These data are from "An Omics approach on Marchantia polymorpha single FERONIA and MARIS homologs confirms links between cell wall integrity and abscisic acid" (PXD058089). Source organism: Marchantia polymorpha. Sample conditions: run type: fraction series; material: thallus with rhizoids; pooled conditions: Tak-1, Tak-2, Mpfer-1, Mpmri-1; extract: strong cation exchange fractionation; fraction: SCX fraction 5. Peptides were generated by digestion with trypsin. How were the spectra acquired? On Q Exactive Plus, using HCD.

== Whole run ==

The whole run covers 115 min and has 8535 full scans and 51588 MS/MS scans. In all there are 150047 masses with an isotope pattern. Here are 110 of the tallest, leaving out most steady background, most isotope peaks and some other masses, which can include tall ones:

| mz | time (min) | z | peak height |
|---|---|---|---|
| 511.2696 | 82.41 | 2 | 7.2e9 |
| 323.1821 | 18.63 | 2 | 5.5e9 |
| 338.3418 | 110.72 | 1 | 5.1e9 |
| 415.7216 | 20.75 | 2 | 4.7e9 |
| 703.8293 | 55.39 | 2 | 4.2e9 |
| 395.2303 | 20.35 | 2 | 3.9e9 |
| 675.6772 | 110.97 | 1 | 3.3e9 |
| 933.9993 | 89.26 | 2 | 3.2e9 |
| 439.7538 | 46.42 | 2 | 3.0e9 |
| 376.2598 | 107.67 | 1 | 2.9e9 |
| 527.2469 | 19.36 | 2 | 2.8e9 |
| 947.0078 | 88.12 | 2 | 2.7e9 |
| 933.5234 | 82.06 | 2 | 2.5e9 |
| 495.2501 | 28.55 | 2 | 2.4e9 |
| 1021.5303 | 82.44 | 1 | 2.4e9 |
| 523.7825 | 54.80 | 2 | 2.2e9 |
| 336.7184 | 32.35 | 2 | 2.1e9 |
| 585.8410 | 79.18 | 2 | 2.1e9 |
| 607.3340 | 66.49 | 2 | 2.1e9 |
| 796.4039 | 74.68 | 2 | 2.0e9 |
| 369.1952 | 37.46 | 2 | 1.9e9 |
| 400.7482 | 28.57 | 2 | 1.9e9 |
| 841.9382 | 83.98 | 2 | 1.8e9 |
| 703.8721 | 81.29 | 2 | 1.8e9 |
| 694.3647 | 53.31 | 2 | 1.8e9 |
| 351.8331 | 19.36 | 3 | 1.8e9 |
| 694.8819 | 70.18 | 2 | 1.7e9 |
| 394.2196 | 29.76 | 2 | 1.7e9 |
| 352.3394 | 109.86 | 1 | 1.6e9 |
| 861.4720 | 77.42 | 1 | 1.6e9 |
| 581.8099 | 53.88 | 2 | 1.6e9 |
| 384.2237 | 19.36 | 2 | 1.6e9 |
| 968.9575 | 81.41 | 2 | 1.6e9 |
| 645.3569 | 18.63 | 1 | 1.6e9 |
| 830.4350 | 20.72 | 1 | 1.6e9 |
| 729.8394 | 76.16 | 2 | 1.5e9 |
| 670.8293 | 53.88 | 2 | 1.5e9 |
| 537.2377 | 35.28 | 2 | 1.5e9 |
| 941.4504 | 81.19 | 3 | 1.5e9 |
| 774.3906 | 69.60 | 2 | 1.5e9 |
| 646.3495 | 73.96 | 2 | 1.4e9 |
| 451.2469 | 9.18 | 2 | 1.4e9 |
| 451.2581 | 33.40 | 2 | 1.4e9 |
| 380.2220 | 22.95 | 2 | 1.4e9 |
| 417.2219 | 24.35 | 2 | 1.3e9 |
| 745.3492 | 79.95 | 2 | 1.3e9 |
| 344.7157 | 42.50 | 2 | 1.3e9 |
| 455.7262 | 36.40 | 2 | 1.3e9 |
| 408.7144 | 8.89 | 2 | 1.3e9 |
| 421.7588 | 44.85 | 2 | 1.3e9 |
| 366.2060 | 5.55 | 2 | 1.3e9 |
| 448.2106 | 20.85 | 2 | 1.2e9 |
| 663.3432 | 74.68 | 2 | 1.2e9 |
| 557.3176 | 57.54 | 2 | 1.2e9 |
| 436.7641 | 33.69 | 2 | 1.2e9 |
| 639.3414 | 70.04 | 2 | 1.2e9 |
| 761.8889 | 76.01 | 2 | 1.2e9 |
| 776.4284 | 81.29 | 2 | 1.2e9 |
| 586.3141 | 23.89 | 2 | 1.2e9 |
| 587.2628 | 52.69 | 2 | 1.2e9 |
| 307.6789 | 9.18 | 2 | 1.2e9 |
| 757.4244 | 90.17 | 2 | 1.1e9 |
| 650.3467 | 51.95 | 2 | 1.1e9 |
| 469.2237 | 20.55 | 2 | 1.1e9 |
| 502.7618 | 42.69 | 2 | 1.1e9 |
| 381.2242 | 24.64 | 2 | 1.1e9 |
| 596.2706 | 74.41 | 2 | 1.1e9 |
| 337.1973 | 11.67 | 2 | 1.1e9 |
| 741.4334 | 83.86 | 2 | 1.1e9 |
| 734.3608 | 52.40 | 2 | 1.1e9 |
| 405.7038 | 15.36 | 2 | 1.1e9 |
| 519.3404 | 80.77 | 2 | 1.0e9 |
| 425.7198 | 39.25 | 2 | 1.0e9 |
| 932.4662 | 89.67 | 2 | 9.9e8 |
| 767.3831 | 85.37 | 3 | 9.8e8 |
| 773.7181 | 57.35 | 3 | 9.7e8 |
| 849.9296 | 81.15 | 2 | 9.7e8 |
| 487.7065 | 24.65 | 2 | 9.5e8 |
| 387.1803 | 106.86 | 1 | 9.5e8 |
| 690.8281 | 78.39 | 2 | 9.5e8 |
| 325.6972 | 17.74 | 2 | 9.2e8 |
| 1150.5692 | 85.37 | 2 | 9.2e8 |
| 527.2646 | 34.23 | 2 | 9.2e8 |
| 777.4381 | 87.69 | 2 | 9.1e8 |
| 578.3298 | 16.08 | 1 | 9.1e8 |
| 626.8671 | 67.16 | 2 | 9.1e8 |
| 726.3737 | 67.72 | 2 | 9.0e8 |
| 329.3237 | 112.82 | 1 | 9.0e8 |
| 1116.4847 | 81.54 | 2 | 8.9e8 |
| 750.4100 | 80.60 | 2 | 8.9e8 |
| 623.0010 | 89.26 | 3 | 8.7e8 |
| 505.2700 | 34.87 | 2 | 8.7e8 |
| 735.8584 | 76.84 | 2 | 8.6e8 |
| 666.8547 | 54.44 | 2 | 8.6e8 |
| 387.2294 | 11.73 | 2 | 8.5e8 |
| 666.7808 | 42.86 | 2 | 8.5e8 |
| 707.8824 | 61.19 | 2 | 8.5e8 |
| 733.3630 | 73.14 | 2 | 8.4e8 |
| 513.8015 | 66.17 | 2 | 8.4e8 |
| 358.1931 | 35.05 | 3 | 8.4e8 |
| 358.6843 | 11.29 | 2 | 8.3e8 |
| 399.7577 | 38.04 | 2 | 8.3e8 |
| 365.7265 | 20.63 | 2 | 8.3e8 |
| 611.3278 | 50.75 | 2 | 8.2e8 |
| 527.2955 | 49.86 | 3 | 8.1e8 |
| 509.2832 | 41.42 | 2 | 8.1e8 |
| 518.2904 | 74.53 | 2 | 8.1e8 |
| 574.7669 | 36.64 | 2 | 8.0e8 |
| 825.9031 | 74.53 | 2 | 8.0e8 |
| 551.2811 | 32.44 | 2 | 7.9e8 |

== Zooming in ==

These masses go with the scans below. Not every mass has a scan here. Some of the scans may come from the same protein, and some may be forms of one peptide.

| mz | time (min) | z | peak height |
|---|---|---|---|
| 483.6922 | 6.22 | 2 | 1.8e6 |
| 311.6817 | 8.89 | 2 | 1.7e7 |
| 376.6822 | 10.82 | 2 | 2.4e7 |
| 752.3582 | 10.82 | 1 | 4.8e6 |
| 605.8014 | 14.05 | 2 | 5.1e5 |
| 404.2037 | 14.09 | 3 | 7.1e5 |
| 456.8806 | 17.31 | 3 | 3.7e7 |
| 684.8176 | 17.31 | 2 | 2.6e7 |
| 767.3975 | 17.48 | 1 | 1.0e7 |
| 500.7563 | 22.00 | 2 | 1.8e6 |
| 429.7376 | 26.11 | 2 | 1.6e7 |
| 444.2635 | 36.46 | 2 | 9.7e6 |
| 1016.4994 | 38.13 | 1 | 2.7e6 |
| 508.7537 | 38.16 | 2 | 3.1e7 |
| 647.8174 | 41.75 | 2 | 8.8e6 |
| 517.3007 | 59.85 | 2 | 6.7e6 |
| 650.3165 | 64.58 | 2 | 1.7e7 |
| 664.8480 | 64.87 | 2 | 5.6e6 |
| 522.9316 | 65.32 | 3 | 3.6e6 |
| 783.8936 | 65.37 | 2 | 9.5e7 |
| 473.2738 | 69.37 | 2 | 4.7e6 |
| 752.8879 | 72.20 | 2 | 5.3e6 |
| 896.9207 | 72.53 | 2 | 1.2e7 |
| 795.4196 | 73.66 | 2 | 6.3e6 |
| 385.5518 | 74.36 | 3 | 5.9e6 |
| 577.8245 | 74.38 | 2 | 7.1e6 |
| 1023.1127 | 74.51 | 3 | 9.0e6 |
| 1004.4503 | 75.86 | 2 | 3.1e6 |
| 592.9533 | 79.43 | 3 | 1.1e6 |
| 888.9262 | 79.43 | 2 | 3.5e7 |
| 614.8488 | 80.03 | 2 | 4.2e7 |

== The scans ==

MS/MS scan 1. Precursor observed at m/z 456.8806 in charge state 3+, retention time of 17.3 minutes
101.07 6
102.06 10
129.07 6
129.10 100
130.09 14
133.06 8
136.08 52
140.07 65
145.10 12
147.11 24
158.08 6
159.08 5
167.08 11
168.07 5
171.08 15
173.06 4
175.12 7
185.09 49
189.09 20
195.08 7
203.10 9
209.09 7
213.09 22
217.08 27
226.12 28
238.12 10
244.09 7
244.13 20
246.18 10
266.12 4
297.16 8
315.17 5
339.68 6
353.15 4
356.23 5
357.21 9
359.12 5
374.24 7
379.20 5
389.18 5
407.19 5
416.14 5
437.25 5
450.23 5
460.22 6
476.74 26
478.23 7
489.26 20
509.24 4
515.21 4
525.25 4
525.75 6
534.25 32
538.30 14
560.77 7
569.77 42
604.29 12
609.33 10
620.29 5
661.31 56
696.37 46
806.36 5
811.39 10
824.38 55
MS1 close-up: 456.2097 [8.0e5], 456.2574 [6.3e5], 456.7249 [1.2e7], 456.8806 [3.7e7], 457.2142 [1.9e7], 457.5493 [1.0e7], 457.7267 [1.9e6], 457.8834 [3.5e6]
Possible sequences: {"ETADKYGDDQVK": "99%"}
Assignments: 101.07 is imm(Q); 102.06 is a1; 129.10 is y1-H2O; 130.09 is y1-NH3; 136.08 is imm(Y); 147.11 is y1; 173.06 is int. GD; 203.10 is a2; 213.09 is b2-H2O; 244.09 is int. DQ; 244.13 is int. DK; 246.18 is y2; 315.17 is int. ADK; 356.23 is y3-H2O; 357.21 is y3-NH3; 359.12 is int. DDQ; 374.24 is y3; 407.19 is int. DKY; 416.14 is int. GDDQ; 476.74 is y8 2+; 478.23 is int. ADKY; 489.26 is y4; 525.25 is y9-H2O 2+; 525.75 is y9-H2O 2+ M+1; 534.25 is y9 2+; 560.77 is y10-H2O 2+; 569.77 is y10 2+; 604.29 is y5; 620.29 is y11 2+; 661.31 is y6; 806.36 is y7-H2O; 824.38 is y7
Probably mixed in: TDSATYVR, 2+, precursor 456.73. Ions: 175.12 is y1; 217.08 is b2; 437.25 is y3; 538.30 is y4; 609.33 is y5; 696.37 is y6; 811.39 is y7

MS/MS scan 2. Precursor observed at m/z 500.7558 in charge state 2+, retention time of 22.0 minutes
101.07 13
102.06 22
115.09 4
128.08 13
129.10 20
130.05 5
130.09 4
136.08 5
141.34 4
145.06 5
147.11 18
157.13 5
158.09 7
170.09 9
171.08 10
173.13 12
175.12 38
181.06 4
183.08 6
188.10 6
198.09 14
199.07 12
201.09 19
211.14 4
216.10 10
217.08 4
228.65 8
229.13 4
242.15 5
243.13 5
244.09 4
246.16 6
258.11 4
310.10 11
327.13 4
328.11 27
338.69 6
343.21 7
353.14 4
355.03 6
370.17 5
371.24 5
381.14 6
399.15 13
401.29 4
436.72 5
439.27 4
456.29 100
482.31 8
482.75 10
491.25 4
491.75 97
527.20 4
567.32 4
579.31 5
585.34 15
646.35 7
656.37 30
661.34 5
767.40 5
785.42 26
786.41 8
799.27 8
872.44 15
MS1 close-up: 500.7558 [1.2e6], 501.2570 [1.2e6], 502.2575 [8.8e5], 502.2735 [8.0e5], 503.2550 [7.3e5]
Possible sequences: {"QSEAEPLAR": "99%"}
Assignments: 101.07 is a1; 102.06 is imm(E); 158.09 is y1-NH3; 175.12 is y1; 183.08 is int. EA-H2O; 188.10 is a2; 198.09 is b2-H2O; 199.07 is b2-NH3; 201.09 is int. EA; 211.14 is int. PL; 216.10 is b2; 217.08 is int. SE; 228.65 is y4 2+; 229.13 is y2-NH3; 246.16 is y2; 327.13 is b3-H2O; 328.11 is b3-NH3; 399.15 is b4-NH3; 436.72 is y8 2+; 439.27 is y4-NH3; 456.29 is y4; 491.75 is parent-H2O 2+; 527.20 is b5-H2O; 567.32 is y5-H2O; 585.34 is y5; 656.37 is y6; 767.40 is y7-H2O; 785.42 is y7; 872.44 is y8

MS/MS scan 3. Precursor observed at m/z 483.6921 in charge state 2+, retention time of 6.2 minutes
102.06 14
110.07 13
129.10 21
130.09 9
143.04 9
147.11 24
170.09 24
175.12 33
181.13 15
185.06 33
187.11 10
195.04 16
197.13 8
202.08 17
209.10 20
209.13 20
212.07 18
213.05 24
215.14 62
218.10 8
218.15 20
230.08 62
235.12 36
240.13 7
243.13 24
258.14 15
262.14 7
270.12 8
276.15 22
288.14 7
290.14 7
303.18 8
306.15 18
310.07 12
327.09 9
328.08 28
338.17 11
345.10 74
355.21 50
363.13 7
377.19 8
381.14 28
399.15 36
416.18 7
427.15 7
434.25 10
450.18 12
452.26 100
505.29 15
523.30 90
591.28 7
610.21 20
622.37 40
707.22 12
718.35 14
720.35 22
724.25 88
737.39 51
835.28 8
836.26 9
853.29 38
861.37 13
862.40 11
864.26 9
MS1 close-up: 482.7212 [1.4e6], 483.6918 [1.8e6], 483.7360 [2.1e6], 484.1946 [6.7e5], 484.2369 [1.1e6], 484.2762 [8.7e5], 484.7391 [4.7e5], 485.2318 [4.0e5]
Possible sequences: {"LENC[+57.0215]C[+57.0215]DR": "99%"}
Assignments: 102.06 is imm(E); 175.12 is y1; 215.14 is a2; 243.13 is b2; 290.14 is y2; 427.15 is y6 2+; 450.18 is y3; 610.21 is y4; 707.22 is y5-NH3; 724.25 is y5; 835.28 is y6-H2O; 836.26 is y6-NH3; 853.29 is y6
Probably mixed in: DNDVAPHAK, 2+, precursor 483.74. Ions: 147.11 is y1; 218.15 is y2; 230.08 is b2; 345.10 is b3; 355.21 is y3; 452.26 is y4; 523.30 is y5; 622.37 is y6; 737.39 is y7

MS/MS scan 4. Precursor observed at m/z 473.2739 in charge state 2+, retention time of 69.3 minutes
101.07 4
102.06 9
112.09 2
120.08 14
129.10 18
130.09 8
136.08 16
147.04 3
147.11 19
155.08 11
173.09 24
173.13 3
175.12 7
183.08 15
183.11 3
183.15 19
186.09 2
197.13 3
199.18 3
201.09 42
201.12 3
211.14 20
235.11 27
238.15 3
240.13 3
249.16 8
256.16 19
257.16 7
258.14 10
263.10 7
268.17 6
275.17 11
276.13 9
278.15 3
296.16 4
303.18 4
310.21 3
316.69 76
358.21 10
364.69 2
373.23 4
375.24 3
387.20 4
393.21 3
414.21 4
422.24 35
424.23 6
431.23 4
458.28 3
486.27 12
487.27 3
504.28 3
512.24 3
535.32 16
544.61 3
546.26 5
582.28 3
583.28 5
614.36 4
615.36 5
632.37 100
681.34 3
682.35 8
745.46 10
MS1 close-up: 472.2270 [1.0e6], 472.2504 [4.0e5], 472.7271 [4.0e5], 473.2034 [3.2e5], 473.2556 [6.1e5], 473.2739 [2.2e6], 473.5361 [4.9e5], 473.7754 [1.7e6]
Possible sequences: {"EALPLFQK": "99%"}
Assignments: 101.07 is imm(Q); 102.06 is a1; 120.08 is imm(F); 129.10 is y1-H2O; 130.09 is y1-NH3; 147.11 is y1; 173.09 is a2; 183.08 is b2-H2O; 183.15 is int. LP-CO; 201.09 is b2; 211.14 is int. LP; 257.16 is y2-H2O; 258.14 is y2-NH3; 268.17 is y4 2+; 275.17 is y2; 276.13 is int. FQ; 296.16 is b3-H2O; 316.69 is y5 2+; 358.21 is int. PLF; 373.23 is y6 2+; 393.21 is b4-H2O; 422.24 is y3; 486.27 is int. PLFQ; 535.32 is y4; 632.37 is y5; 745.46 is y6

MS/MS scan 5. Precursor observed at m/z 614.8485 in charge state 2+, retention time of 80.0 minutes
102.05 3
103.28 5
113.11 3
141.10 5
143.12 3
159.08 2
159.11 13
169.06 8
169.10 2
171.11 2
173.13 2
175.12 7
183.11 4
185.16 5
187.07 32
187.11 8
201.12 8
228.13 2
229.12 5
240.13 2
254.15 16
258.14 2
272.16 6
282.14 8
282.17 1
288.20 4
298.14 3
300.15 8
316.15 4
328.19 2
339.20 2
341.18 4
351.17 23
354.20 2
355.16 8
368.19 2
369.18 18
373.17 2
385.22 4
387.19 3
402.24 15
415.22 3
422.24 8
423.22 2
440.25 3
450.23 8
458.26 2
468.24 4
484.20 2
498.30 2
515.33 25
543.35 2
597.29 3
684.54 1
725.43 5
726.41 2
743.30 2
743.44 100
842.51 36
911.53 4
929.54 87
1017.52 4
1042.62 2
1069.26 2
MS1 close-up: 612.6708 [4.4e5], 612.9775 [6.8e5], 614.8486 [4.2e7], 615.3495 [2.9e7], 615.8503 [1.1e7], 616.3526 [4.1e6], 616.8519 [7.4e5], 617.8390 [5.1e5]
Possible sequences: {"EGISVEVINLR": "99%"}
Assignments: 102.05 is a1; 143.12 is int. GI-CO; 159.08 is a2; 159.11 is int. SV-CO; 169.06 is b2-H2O; 169.10 is int. SV-H2O; 171.11 is int. GI; 173.13 is int. IS-CO; 175.12 is y1; 183.11 is int. IS-H2O; 187.07 is b2; 187.11 is int. SV; 201.12 is int. IS; 228.13 is int. IN; 229.12 is int. VE; 240.13 is int. GIS-H2O; 258.14 is int. GIS; 272.16 is a3; 282.14 is b3-H2O; 288.20 is y2; 298.14 is int. SVE-H2O; 300.15 is b3; 316.15 is int. SVE; 328.19 is int. VEV; 369.18 is b4-H2O; 385.22 is y3-NH3; 387.19 is b4; 402.24 is y3; 415.22 is int. SVEV; 468.24 is b5-H2O; 498.30 is y4-NH3; 515.33 is y4; 597.29 is b6-H2O; 725.43 is y6-H2O; 726.41 is y6-NH3; 743.44 is y6; 842.51 is y7; 911.53 is y8-H2O; 929.54 is y8; 1042.62 is y9

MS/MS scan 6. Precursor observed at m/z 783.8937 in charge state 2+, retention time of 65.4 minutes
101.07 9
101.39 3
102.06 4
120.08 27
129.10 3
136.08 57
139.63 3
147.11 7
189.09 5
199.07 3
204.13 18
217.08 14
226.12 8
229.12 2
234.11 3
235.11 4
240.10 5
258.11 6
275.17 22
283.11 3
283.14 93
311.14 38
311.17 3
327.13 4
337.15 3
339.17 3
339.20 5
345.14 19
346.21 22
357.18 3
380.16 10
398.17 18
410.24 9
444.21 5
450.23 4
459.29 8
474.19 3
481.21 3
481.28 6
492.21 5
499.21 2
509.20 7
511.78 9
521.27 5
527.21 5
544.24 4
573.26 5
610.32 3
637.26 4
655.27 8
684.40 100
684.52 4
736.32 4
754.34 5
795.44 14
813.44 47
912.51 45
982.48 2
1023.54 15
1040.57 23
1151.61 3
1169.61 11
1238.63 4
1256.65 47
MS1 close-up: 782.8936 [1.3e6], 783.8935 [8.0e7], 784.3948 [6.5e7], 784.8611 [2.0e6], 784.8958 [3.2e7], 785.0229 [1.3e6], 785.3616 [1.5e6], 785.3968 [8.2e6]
Possible sequences: {"YFSEQVEPQLAAGK": "99%"}
Assignments: 101.07 is imm(Q); 102.06 is imm(E); 120.08 is imm(F); 129.10 is y1-H2O; 136.08 is imm(Y); 147.11 is y1; 189.09 is int. SE-CO; 199.07 is int. SE-H2O; 204.13 is y2; 217.08 is int. SE; 226.12 is int. PQ; 229.12 is int. VE; 235.11 is int. FS; 240.10 is int. EQ-H2O; 258.11 is int. EQ; 275.17 is y3; 283.14 is a2; 311.14 is b2; 327.13 is int. SEQ-H2O; 339.17 is int. EQV-H2O; 339.20 is int. PQL; 345.14 is int. SEQ; 346.21 is y4; 357.18 is int. EQV; 380.16 is b3-H2O; 398.17 is b3; 410.24 is int. PQLA; 444.21 is int. SEQV; 459.29 is y5; 481.28 is int. PQLAA; 492.21 is int. FSEQ; 499.21 is a4; 509.20 is b4-H2O; 511.78 is y10-H2O 2+; 527.21 is b4; 637.26 is b5-H2O; 655.27 is b5; 684.40 is y7; 736.32 is b6-H2O; 754.34 is b6; 795.44 is y8-H2O; 813.44 is y8; 912.51 is y9; 1023.54 is y10-NH3; 1040.57 is y10; 1151.61 is y11-H2O; 1169.61 is y11; 1238.63 is y12-H2O; 1256.65 is y12

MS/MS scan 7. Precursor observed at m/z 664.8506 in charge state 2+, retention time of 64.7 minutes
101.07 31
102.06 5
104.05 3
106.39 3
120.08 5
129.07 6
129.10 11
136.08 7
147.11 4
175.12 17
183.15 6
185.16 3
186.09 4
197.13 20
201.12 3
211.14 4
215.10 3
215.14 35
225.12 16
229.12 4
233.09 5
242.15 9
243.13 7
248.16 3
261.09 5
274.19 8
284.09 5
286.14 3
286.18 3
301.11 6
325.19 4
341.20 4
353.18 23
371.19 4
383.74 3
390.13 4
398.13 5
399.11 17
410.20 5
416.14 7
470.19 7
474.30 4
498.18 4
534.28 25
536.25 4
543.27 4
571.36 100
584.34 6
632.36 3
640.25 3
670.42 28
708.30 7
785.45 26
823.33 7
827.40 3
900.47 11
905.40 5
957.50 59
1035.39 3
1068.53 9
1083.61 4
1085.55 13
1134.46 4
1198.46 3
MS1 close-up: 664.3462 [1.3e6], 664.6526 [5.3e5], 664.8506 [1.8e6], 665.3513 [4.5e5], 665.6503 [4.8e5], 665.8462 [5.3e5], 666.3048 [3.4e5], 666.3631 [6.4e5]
Possible sequences: {"ELQGDDVPSIVR selected as M+1": "99%"}
Assignments: 101.07 is imm(Q); 102.06 is a1; 175.12 is y1; 186.09 is int. QG; 197.13 is int. VP; 201.12 is int. SI; 215.10 is int. DV; 215.14 is a2; 225.12 is b2-H2O; 242.15 is int. LQ; 243.13 is b2; 274.19 is y2; 301.11 is int. QGD; 353.18 is b3-H2O; 371.19 is b3; 410.20 is b4-H2O; 416.14 is int. QGDD; 474.30 is y4; 534.28 is y10-H2O 2+; 571.36 is y5; 640.25 is b6-H2O; 670.42 is y6; 785.45 is y7; 900.47 is y8; 957.50 is y9; 1068.53 is y10-NH3; 1085.55 is y10

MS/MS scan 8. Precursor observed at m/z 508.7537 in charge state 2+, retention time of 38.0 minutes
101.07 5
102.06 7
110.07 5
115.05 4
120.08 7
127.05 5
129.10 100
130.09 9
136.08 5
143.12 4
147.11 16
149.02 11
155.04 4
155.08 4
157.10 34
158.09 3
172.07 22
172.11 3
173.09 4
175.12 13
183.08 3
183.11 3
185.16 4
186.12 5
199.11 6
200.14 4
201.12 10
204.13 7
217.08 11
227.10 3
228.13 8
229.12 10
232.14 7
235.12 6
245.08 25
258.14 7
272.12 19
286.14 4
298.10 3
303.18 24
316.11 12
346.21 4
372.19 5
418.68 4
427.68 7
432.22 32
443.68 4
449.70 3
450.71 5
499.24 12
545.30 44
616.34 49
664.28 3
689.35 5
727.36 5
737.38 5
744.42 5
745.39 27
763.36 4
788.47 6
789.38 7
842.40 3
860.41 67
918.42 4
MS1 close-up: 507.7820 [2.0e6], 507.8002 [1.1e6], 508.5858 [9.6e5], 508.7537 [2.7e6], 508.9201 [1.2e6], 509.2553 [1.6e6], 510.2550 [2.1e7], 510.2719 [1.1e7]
Possible sequences: {"GVDEALEAGR": "99%"}
Assignments: 102.06 is imm(E); 129.10 is a2; 157.10 is b2; 158.09 is y1-NH3; 175.12 is y1; 217.08 is int. DE-CO; 232.14 is y2; 245.08 is int. DE; 272.12 is b3; 298.10 is int. DEA-H2O; 303.18 is y3; 316.11 is int. DEA; 432.22 is y4; 545.30 is y5; 616.34 is y6; 745.39 is y7; 860.41 is y8

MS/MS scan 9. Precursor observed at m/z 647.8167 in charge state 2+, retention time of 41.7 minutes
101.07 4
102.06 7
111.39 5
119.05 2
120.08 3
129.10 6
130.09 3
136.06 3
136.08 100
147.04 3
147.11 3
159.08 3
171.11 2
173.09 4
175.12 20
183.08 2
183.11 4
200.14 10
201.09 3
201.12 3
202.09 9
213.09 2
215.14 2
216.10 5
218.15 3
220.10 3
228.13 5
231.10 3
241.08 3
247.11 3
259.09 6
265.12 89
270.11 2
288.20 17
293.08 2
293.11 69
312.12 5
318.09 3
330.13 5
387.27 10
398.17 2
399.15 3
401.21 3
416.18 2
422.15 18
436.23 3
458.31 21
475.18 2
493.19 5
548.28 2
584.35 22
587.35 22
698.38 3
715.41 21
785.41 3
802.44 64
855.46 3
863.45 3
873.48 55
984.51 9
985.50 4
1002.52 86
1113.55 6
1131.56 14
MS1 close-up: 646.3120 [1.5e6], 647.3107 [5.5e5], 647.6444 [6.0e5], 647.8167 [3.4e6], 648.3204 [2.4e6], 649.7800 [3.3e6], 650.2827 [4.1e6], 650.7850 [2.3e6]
Possible sequences: {"YEEASQEAVLR": "99%"}
Assignments: 101.07 is imm(Q); 102.06 is imm(E); 136.08 is imm(Y); 159.08 is int. AS; 171.11 is int. AV; 173.09 is int. EA-CO; 175.12 is y1; 183.08 is int. EA-H2O; 201.09 is int. EA; 216.10 is int. SQ; 231.10 is int. EE-CO; 241.08 is int. EE-H2O; 259.09 is int. EE; 265.12 is a2; 288.20 is y2; 293.11 is b2; 312.12 is int. EEA-H2O; 330.13 is int. EEA; 387.27 is y3; 416.18 is int. EASQ; 422.15 is b3; 458.31 is y4; 475.18 is b4-H2O; 493.19 is b4; 587.35 is y5; 698.38 is y6-NH3; 715.41 is y6; 785.41 is y7-NH3; 802.44 is y7; 855.46 is y8-H2O; 873.48 is y8; 984.51 is y9-H2O; 985.50 is y9-NH3; 1002.52 is y9; 1113.55 is y10-H2O; 1131.56 is y10

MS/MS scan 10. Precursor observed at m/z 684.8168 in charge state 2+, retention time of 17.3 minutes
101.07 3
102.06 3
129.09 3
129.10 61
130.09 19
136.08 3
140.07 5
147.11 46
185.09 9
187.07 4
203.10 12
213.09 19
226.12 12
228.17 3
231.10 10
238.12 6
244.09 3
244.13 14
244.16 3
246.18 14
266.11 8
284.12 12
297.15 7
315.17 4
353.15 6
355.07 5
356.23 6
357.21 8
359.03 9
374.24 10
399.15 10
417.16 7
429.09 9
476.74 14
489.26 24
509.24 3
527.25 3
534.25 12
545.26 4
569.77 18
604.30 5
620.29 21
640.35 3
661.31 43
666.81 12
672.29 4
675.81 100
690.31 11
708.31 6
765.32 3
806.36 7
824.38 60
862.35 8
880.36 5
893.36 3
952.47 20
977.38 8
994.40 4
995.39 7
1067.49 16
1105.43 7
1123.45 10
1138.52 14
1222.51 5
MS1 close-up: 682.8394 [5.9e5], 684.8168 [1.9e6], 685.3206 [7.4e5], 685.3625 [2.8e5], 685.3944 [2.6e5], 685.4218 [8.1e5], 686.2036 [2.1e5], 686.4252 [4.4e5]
The same neutral mass as scan 1, in a different charge state and at about the same time. Shared peaks include that scan's y4, y5, y6, y7, y8 2+, y9 2+, y10 2+ and y11 2+.
Possible sequences: {"ETADKYGDDQVK": "99%"}
Assignments: 101.07 is imm(Q); 102.06 is a1; 129.10 is y1-H2O; 130.09 is y1-NH3; 136.08 is imm(Y); 147.11 is y1; 187.07 is int. AD; 203.10 is a2; 213.09 is b2-H2O; 228.17 is y2-H2O; 231.10 is b2; 244.09 is int. DQ; 244.13 is int. DK; 246.18 is y2; 284.12 is b3-H2O; 315.17 is int. ADK; 356.23 is y3-H2O; 357.21 is y3-NH3; 374.24 is y3; 399.15 is b4-H2O; 417.16 is b4; 476.74 is y8 2+; 489.26 is y4; 527.25 is b5-H2O; 534.25 is y9 2+; 545.26 is b5; 569.77 is y10 2+; 604.30 is y5; 620.29 is y11 2+; 661.31 is y6; 675.81 is parent-H2O 2+; 690.31 is b6-H2O; 708.31 is b6; 806.36 is y7-H2O; 824.38 is y7; 862.35 is b8-H2O; 880.36 is b8; 952.47 is y8; 977.38 is b9-H2O; 995.39 is b9; 1067.49 is y9; 1105.43 is b10-H2O; 1123.45 is b10; 1138.52 is y10; 1222.51 is b11

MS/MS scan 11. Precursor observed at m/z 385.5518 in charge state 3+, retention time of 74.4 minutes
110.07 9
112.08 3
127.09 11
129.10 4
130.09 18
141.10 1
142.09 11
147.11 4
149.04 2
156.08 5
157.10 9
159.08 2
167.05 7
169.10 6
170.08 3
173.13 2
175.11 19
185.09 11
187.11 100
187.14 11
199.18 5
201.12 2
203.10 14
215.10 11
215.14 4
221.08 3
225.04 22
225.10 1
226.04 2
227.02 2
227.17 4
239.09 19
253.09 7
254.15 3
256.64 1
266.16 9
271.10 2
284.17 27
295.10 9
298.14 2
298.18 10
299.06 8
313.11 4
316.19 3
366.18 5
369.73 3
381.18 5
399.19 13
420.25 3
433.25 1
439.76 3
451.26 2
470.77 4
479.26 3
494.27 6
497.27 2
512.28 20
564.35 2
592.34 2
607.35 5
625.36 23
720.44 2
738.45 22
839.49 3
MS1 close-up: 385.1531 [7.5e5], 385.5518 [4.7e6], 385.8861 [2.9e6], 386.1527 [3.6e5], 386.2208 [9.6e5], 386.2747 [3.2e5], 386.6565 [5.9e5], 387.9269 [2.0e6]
Possible sequences: {"DVTTLLLDHK": "99%"}
Assignments: 110.07 is imm(H); 129.10 is y1-H2O; 130.09 is y1-NH3; 147.11 is y1; 173.13 is int. VT-CO; 175.11 is int. TT-CO; 185.09 is int. TT-H2O; 187.11 is a2; 187.14 is int. TL-CO; 199.18 is int. LL-CO; 201.12 is int. VT; 203.10 is int. TT; 215.10 is b2; 215.14 is int. TL; 225.10 is int. DH-CO; 227.17 is int. LL; 253.09 is int. DH; 256.64 is y4 2+; 266.16 is y2-H2O; 284.17 is y2; 298.14 is b3-H2O; 298.18 is int. TTL-H2O; 316.19 is int. TTL; 366.18 is int. LDH; 369.73 is y6 2+; 399.19 is y3; 420.25 is y7 2+; 470.77 is y8 2+; 479.26 is int. LLDH; 494.27 is y4-H2O; 512.28 is y4; 607.35 is y5-H2O; 625.36 is y5; 720.44 is y6-H2O; 738.45 is y6; 839.49 is y7

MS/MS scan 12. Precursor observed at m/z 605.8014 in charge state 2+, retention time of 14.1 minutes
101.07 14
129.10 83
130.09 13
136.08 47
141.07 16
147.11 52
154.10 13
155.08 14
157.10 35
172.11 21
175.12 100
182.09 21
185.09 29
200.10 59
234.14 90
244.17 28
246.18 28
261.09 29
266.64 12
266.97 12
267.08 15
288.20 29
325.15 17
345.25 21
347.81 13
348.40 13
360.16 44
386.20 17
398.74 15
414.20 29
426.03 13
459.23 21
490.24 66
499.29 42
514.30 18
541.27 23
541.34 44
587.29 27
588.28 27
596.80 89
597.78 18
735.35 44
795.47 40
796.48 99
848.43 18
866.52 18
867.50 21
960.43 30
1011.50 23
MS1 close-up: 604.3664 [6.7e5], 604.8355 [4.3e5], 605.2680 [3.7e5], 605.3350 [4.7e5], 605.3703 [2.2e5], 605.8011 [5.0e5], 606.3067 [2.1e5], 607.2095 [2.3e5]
Possible sequences: {"QAYIEKEDSK": "85%"}
Assignments: 101.07 is a1; 129.10 is y1-H2O; 130.09 is y1-NH3; 136.08 is imm(Y); 147.11 is y1; 172.11 is a2; 182.09 is b2-H2O; 200.10 is b2; 234.14 is y2; 596.80 is parent-H2O 2+; 735.35 is y6; 848.43 is y7; 960.43 is b8-NH3; 1011.50 is y8

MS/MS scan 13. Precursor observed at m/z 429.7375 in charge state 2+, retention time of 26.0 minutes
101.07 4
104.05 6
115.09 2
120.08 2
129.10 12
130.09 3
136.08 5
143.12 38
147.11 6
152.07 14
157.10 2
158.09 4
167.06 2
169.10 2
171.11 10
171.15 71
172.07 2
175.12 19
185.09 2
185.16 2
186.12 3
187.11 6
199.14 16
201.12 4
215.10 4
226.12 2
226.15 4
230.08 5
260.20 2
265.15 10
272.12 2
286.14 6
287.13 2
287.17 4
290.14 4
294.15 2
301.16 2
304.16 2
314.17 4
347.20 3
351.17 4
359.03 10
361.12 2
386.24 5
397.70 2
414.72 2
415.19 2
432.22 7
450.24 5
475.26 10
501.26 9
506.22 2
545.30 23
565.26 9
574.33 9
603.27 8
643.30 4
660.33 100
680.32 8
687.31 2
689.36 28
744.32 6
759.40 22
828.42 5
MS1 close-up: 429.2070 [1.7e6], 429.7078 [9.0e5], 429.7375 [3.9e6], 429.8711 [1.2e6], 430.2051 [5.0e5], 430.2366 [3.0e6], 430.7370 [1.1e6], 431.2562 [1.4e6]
Possible sequences: {"VVDIQER": "99%"}
Assignments: 101.07 is imm(Q); 158.09 is y1-NH3; 171.15 is a2; 175.12 is y1; 187.11 is int. VD-CO; 199.14 is b2; 215.10 is int. VD; 287.13 is y2-NH3; 304.16 is y2; 314.17 is b3; 415.19 is y3-NH3; 432.22 is y3; 545.30 is y4; 643.30 is y5-NH3; 660.33 is y5; 759.40 is y6

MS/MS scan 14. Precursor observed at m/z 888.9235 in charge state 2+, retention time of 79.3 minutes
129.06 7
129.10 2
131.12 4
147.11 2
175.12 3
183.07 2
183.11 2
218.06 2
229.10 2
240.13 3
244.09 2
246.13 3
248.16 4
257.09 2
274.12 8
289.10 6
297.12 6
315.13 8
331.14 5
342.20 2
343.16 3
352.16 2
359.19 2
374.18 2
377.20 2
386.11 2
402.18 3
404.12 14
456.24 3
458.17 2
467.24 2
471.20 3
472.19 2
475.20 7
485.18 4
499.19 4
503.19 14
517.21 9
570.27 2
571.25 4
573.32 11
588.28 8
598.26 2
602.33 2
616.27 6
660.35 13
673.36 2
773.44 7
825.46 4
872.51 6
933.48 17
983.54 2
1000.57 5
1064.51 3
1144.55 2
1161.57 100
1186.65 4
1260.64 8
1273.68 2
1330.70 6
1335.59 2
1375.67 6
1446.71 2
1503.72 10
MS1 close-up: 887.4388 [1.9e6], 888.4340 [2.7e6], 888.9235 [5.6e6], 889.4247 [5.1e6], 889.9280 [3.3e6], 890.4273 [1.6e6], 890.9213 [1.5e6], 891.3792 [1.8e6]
Possible sequences: {"IC[+57.0215]GADVPMPYAANLER": "99%"}
Assignments: 175.12 is y1; 218.06 is int. C[+57.0215]G; 229.10 is int. PM; 244.09 is int. GAD; 246.13 is a2; 274.12 is b2; 289.10 is int. C[+57.0215]GA; 331.14 is b3; 343.16 is int. GADV; 374.18 is a4; 402.18 is b4; 404.12 is int. C[+57.0215]GAD; 467.24 is y8 2+; 499.19 is b5-H2O; 517.21 is b5; 588.28 is a6; 598.26 is b6-H2O; 602.33 is y5; 616.27 is b6; 673.36 is y6; 933.48 is y8; 1064.51 is y9; 1144.55 is y10-NH3; 1161.57 is y10; 1260.64 is y11; 1375.67 is y12; 1446.71 is y13; 1503.72 is y14

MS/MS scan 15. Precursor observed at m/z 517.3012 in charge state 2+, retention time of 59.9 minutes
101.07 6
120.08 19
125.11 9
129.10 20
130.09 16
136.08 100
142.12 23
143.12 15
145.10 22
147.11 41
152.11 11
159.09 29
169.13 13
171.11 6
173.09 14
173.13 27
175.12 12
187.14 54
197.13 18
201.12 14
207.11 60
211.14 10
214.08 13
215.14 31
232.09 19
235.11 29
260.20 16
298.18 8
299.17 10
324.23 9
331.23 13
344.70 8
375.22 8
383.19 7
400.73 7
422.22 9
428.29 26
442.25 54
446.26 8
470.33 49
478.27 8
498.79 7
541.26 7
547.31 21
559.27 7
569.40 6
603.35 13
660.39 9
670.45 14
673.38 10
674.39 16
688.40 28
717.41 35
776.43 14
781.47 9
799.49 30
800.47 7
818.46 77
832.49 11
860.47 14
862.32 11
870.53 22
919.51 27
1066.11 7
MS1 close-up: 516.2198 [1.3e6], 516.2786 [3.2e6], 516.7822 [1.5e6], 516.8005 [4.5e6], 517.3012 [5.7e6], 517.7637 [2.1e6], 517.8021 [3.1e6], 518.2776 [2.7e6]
Possible sequences: {"YAETVPIIK": "99%"}
Assignments: 129.10 is y1-H2O; 130.09 is y1-NH3; 136.08 is imm(Y); 147.11 is y1; 207.11 is a2; 235.11 is b2; 260.20 is y2; 298.18 is int. TVP; 324.23 is int. PII; 470.33 is y4; 569.40 is y5; 670.45 is y6; 781.47 is y7-H2O; 799.49 is y7; 870.53 is y8
Probably mixed in: LTTGLTDALK, 2+, precursor 516.80. Ions: 215.14 is b2; 331.23 is y3; 446.26 is y4; 547.31 is y5; 660.39 is y6; 717.41 is y7; 818.46 is y8; 919.51 is y9

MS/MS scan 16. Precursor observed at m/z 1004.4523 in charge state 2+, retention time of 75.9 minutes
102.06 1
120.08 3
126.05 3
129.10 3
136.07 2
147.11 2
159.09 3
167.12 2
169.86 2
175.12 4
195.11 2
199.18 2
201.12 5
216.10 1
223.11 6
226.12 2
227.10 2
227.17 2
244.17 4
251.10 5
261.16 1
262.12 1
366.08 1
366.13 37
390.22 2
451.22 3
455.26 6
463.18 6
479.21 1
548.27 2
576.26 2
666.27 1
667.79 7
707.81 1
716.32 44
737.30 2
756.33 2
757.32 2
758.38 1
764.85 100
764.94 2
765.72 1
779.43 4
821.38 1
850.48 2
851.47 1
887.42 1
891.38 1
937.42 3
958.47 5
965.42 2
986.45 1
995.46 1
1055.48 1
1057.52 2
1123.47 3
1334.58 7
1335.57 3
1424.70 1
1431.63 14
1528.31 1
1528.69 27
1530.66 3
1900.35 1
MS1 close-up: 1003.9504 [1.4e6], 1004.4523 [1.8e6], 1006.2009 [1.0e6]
Possible sequences: {"SYDIPPPNGESLAMC[+57.0215]AER selected as M+1": "99%"}
Assignments: 102.06 is imm(E); 136.07 is imm(Y); 167.12 is int. PP-CO; 175.12 is y1; 195.11 is int. PP; 201.12 is int. SL; 223.11 is a2; 251.10 is b2; 366.13 is b3; 451.22 is a4; 479.21 is b4; 548.27 is a5; 576.26 is b5; 666.27 is y5; 667.79 is y12 2+; 707.81 is y13-NH3 2+; 716.32 is y13 2+; 737.30 is y6; 756.33 is y14-NH3 2+; 764.85 is y14 2+; 821.38 is y15 2+; 937.42 is y8; 1123.47 is y10; 1334.58 is y12; 1431.63 is y13; 1528.69 is y14

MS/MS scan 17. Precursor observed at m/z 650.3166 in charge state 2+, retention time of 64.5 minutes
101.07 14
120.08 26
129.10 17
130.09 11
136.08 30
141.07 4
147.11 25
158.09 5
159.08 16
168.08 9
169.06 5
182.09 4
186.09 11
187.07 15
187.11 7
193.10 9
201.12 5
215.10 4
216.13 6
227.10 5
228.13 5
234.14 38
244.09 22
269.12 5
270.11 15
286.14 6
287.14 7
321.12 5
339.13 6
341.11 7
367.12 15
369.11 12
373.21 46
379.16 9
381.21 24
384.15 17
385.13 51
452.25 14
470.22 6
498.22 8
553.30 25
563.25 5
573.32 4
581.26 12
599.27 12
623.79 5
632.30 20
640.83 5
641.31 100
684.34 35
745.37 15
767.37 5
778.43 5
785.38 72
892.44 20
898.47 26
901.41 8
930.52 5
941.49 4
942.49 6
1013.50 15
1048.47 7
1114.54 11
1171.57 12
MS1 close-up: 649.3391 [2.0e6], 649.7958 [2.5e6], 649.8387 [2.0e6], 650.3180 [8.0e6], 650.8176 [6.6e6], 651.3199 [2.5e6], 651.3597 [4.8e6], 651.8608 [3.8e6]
Possible sequences: {"QGTDLTMTAFSK": "99%"}
Assignments: 101.07 is a1; 120.08 is imm(F); 129.10 is y1-H2O; 130.09 is y1-NH3; 141.07 is int. GT-H2O; 147.11 is y1; 158.09 is a2; 159.08 is int. GT; 168.08 is b2-H2O; 169.06 is b2-NH3; 186.09 is b2; 216.13 is y2-H2O; 234.14 is y2; 269.12 is b3-H2O; 270.11 is b3-NH3; 287.14 is b3; 381.21 is y3; 384.15 is b4-H2O; 385.13 is b4-NH3; 452.25 is y4; 498.22 is b5-NH3; 553.30 is y5; 599.27 is b6-NH3; 641.31 is parent-H2O 2+; 684.34 is y6; 767.37 is y7-H2O; 785.38 is y7; 898.47 is y8; 901.41 is b9-H2O; 1013.50 is y9; 1048.47 is b10-H2O; 1114.54 is y10; 1171.57 is y11

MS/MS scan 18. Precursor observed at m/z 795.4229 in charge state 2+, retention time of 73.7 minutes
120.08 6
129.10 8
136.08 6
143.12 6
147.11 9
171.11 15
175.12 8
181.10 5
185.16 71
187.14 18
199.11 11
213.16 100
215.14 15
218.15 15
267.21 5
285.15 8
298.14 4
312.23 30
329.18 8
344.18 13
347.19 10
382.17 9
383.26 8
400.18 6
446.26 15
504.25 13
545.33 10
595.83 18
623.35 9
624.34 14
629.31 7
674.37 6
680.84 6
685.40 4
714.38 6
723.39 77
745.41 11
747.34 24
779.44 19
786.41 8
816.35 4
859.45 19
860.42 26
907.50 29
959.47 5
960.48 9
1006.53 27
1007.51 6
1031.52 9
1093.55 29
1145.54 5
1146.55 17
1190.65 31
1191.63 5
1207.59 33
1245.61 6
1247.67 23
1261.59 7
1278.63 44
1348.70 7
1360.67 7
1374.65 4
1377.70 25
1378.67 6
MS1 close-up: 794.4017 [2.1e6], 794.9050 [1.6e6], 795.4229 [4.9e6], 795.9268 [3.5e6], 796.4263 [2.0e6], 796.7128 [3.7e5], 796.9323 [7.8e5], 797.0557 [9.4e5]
Possible sequences: {"GSPTGPSVQGVYALTR": "90%"}
Assignments: 136.08 is imm(Y); 175.12 is y1; 285.15 is int. VQG; 382.17 is b5-H2O; 400.18 is b5; 595.83 is y11 2+; 623.35 is y5; 624.34 is y12 2+; 714.38 is y14-H2O 2+; 723.39 is y14 2+; 779.44 is y7; 786.41 is parent-H2O 2+; 907.50 is y8; 1190.65 is y11; 1247.67 is y12
Probably mixed in: VIVANSFNAEVVEAK, 2+, precursor 795.43. Ions: 147.11 is y1; 213.16 is b2; 218.15 is y2; 312.23 is b3; 347.19 is y3; 383.26 is b4; 446.26 is y4; 545.33 is y5; 674.37 is y6; 745.41 is y7; 859.45 is y8; 1093.55 is y10; 1207.59 is y11; 1278.63 is y12; 1377.70 is y13

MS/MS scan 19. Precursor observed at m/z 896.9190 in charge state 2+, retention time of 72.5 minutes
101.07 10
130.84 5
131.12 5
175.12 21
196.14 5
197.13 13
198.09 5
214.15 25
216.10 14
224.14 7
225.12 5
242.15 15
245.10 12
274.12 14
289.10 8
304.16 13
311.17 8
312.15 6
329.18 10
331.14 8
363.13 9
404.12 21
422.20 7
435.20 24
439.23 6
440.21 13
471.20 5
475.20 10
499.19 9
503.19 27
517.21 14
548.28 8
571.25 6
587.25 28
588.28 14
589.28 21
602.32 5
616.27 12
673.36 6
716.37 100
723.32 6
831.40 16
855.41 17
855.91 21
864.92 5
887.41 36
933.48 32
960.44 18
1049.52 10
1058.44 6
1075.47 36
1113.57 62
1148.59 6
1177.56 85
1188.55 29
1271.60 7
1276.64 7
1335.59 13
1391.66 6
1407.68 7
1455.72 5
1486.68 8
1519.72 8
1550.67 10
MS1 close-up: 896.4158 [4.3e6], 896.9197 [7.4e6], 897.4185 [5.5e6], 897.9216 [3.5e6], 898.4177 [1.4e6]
Against scan 14, this peptide measures about 15.99 Da heavier. The peaks in common include that scan's b2, b3, b5, b6, y1, y5, y6 and y8. Shifted by that mass: scan 14's y10 to 1177.56, y11 to 1276.64, y12 to 1391.66, y14 to 1519.72.
Possible sequences: {"IC[+57.0215]GADVPM[+15.9949]PYAANLER": "99%"}
Assignments: 175.12 is y1; 274.12 is b2; 289.10 is int. C[+57.0215]GA; 304.16 is y2; 312.15 is int. DVP; 331.14 is b3; 404.12 is int. C[+57.0215]GAD; 499.19 is b5-H2O; 517.21 is b5; 588.28 is a6; 589.28 is y10 2+; 602.32 is y5; 616.27 is b6; 673.36 is y6; 864.92 is parent-CH4SO 2+; 933.48 is y8; 1113.57 is y10-CH4SO; 1177.56 is y10; 1276.64 is y11; 1391.66 is y12; 1455.72 is y14-CH4SO; 1519.72 is y14
Probably mixed in: QLSQM[+15.9949]LDEDPALMER, 2+, precursor 896.42. Ions: 242.15 is b2; 329.18 is b3; 435.20 is y3; 548.28 is y4; 716.37 is y6; 831.40 is y7; 960.44 is y8; 1075.47 is y9; 1188.55 is y10; 1335.59 is y11; 1550.67 is y13

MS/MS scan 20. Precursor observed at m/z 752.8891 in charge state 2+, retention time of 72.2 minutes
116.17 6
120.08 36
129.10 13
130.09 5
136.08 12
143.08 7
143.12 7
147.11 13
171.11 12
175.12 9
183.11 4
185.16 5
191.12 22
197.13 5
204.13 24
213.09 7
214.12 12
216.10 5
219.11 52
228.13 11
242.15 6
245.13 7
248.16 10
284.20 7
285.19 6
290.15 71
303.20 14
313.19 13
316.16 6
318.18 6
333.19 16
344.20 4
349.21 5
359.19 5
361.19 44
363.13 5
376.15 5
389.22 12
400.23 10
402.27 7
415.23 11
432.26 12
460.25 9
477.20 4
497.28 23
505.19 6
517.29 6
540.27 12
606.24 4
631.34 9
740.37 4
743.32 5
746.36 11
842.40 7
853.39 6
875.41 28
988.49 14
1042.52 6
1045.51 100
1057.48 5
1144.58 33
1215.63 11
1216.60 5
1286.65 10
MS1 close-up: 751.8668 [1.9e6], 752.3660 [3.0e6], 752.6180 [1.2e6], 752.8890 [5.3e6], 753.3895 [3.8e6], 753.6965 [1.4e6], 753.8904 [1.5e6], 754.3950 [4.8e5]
Possible sequences: {"FAAAVGLEDNDVVGK": "99%"}
Assignments: 120.08 is imm(F); 129.10 is y1-H2O; 130.09 is y1-NH3; 143.08 is int. AA; 143.12 is int. AV-CO; 147.11 is y1; 171.11 is int. AV; 191.12 is a2; 204.13 is y2; 214.12 is int. AAA; 219.11 is b2; 228.13 is int. AVG; 242.15 is int. AAV; 290.15 is b3; 303.20 is y3; 313.19 is int. AAAV; 333.19 is a4; 361.19 is b4; 402.27 is y4; 432.26 is a5; 460.25 is b5; 631.34 is y6; 746.36 is y7; 875.41 is y8; 1045.51 is y10; 1144.58 is y11; 1215.63 is y12; 1286.65 is y13

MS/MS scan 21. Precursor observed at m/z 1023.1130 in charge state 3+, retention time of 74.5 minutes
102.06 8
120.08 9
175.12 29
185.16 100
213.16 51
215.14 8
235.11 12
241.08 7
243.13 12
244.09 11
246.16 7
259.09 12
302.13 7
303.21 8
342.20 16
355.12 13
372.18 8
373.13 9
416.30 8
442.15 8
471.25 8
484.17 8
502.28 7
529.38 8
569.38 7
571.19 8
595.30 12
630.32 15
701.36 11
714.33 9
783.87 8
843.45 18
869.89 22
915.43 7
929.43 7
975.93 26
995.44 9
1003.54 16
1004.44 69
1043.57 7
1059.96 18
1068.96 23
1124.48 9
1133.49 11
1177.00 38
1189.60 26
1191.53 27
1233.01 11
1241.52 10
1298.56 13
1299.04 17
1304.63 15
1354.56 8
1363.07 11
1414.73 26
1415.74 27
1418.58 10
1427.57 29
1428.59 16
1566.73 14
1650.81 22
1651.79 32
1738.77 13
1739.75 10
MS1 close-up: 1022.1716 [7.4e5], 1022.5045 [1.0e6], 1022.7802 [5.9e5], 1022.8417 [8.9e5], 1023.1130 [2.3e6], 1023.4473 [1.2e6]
Possible sequences: {"VIEENESEEGPDGDFDDGESEEELLKR selected as M+1": "99%"}
Assignments: 102.06 is imm(E); 120.08 is imm(F); 175.12 is y1; 185.16 is a2; 213.16 is b2; 215.14 is int. IE-CO; 241.08 is int. EE-H2O; 243.13 is int. IE; 244.09 is int. EN; 259.09 is int. EE; 303.21 is y2; 342.20 is b3; 355.12 is int. EEN-H2O; 372.18 is int. IEE; 373.13 is int. EEN; 416.30 is y3; 471.25 is b4; 502.28 is y8 2+; 529.38 is y4; 595.30 is y10 2+; 714.33 is b6; 783.87 is y13 2+; 869.89 is y15 2+; 975.93 is y17 2+; 995.44 is y18-H2O 2+; 1003.54 is y8; 1004.44 is y18 2+; 1059.96 is y19-H2O 2+; 1068.96 is y19 2+; 1124.48 is y20-H2O 2+; 1133.49 is y20 2+; 1177.00 is y21 2+; 1189.60 is y10; 1233.01 is y22-NH3 2+; 1241.52 is y22 2+; 1304.63 is y11; 1354.56 is y24-NH3 2+; 1363.07 is y24 2+; 1418.58 is y25-H2O 2+; 1427.57 is y25 2+; 1566.73 is y13; 1738.77 is y15

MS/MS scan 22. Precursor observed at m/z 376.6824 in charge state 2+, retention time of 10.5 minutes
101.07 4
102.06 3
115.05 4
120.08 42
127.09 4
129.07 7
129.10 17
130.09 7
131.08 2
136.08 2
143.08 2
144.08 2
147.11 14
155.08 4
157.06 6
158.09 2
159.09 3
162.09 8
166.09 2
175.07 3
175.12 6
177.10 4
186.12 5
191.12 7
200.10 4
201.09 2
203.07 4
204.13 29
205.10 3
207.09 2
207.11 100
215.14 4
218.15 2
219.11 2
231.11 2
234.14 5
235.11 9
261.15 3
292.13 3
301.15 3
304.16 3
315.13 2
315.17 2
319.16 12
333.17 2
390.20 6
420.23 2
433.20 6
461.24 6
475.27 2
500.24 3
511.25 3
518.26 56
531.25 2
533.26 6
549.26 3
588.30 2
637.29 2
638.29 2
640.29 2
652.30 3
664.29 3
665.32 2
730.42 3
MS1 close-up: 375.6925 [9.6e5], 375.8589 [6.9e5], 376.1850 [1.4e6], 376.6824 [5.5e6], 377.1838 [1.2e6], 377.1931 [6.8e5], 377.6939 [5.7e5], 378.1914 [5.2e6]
Possible sequences: {"SFGAADGK": "99%"}
Assignments: 101.07 is int. GA-CO; 120.08 is imm(F); 129.07 is int. GA; 129.10 is y1-H2O; 130.09 is y1-NH3; 143.08 is int. AA; 147.11 is y1; 177.10 is int. FG-CO; 186.12 is y2-H2O; 200.10 is int. GAA; 204.13 is y2; 205.10 is int. FG; 207.11 is a2; 235.11 is b2; 292.13 is b3; 301.15 is y3-H2O; 315.13 is int. GAAD; 319.16 is y3; 390.20 is y4; 461.24 is y5; 500.24 is y6-H2O; 518.26 is y6; 665.32 is y7

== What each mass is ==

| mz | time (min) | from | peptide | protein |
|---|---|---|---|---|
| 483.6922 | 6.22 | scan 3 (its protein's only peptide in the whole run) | LENC[+57.0215]C[+57.0215]DR | Peptidase M50B-like protein (A0AAF6BXJ2) (rests on one peptide) |
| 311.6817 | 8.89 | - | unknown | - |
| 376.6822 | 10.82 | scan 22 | SFGAADGK | MalT-like TPR region domain-containing protein (A0AAF6AR76) |
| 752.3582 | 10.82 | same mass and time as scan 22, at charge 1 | SFGAADGK | MalT-like TPR region domain-containing protein (A0AAF6AR76) |
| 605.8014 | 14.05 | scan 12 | QAYIEKEDSK | PSP proline-rich domain-containing protein (A0A176VZJ5) |
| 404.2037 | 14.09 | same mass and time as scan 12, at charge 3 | QAYIEKEDSK | PSP proline-rich domain-containing protein (A0A176VZJ5) |
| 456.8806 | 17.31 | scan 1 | ETADKYGDDQVK | phosphoglycerate mutase (2,3-diphosphoglycerate-dependent) (A0A176VMV5) |
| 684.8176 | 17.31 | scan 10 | ETADKYGDDQVK | phosphoglycerate mutase (2,3-diphosphoglycerate-dependent) (A0A176VMV5) |
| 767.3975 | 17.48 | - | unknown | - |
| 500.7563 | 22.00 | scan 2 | QSEAEPLAR | MalT-like TPR region domain-containing protein (A0AAF6AR76) |
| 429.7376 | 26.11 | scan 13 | VVDIQER | MalT-like TPR region domain-containing protein (A0AAF6AR76) |
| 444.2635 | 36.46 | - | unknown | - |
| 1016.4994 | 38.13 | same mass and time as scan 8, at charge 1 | GVDEALEAGR | phosphoglycerate mutase (2,3-diphosphoglycerate-dependent) (A0A176VMV5) |
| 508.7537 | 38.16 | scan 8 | GVDEALEAGR | phosphoglycerate mutase (2,3-diphosphoglycerate-dependent) (A0A176VMV5) |
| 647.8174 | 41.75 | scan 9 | YEEASQEAVLR | PSP proline-rich domain-containing protein (A0A176VZJ5) |
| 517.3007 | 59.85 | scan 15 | YAETVPIIK | MalT-like TPR region domain-containing protein (A0AAF6AR76) |
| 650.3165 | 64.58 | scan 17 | QGTDLTMTAFSK | Pyruvate dehydrogenase E1 component subunit beta (A0A176WNQ3) |
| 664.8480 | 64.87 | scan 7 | ELQGDDVPSIVR selected as M+1 | MalT-like TPR region domain-containing protein (A0AAF6AR76) |
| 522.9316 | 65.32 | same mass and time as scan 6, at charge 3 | YFSEQVEPQLAAGK | phosphoglycerate mutase (2,3-diphosphoglycerate-dependent) (A0A176VMV5) |
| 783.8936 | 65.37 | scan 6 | YFSEQVEPQLAAGK | phosphoglycerate mutase (2,3-diphosphoglycerate-dependent) (A0A176VMV5) |
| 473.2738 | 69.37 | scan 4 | EALPLFQK | MalT-like TPR region domain-containing protein (A0AAF6AR76) |
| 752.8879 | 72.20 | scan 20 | FAAAVGLEDNDVVGK | MalT-like TPR region domain-containing protein (A0AAF6AR76) |
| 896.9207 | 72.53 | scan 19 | IC[+57.0215]GADVPM[+15.9949]PYAANLER | Pyruvate dehydrogenase E1 component subunit beta (A0A176WNQ3) |
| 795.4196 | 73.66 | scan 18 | GSPTGPSVQGVYALTR | phosphoglycerate mutase (2,3-diphosphoglycerate-dependent) (A0A176VMV5) |
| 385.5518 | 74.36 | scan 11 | DVTTLLLDHK | adenine phosphoribosyltransferase (A0A176W6W9) |
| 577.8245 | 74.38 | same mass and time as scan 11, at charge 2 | DVTTLLLDHK | adenine phosphoribosyltransferase (A0A176W6W9) |
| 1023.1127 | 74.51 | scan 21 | VIEENESEEGPDGDFDDGESEEELLKR selected as M+1 | MalT-like TPR region domain-containing protein (A0AAF6AR76) |
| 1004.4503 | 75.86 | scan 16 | SYDIPPPNGESLAMC[+57.0215]AER selected as M+1 | phosphoglycerate mutase (2,3-diphosphoglycerate-dependent) (A0A176VMV5) |
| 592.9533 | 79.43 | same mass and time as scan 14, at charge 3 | IC[+57.0215]GADVPMPYAANLER | Pyruvate dehydrogenase E1 component subunit beta (A0A176WNQ3) |
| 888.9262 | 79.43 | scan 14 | IC[+57.0215]GADVPMPYAANLER | Pyruvate dehydrogenase E1 component subunit beta (A0A176WNQ3) |
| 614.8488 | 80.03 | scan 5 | EGISVEVINLR | Pyruvate dehydrogenase E1 component subunit beta (A0A176WNQ3) |

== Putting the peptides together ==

- Scans 1, 6, 8, 10, 16 and 18: 5 peptides of phosphoglycerate mutase (2,3-diphosphoglycerate-dependent) (AXG93_4170s1030, A0A176VMV5). These scans cover residues 123-132, 216-227, 232-249, 253-266 and 316-331 of its 344 residues.
- Scans 2, 4, 7, 13, 15, 20, 21 and 22: 8 peptides of MalT-like TPR region domain-containing protein (Mp_1g17440, A0AAF6AR76). These scans cover residues 116-157, 298-305, 312-323, 397-404, 550-558, 602-608 and 634-642 of its 657 residues.
- Scans 5, 14, 17 and 19: 3 peptides of Pyruvate dehydrogenase E1 component subunit beta (AXG93_2528s1540, A0A176WNQ3). These scans cover residues 269-280, 295-305 and 360-375 of its 402 residues.
- Scans 9 and 12: 2 peptides of PSP proline-rich domain-containing protein (AXG93_2145s1220, A0A176VZJ5). These scans cover residues 402-411 and 700-710 of its 746 residues.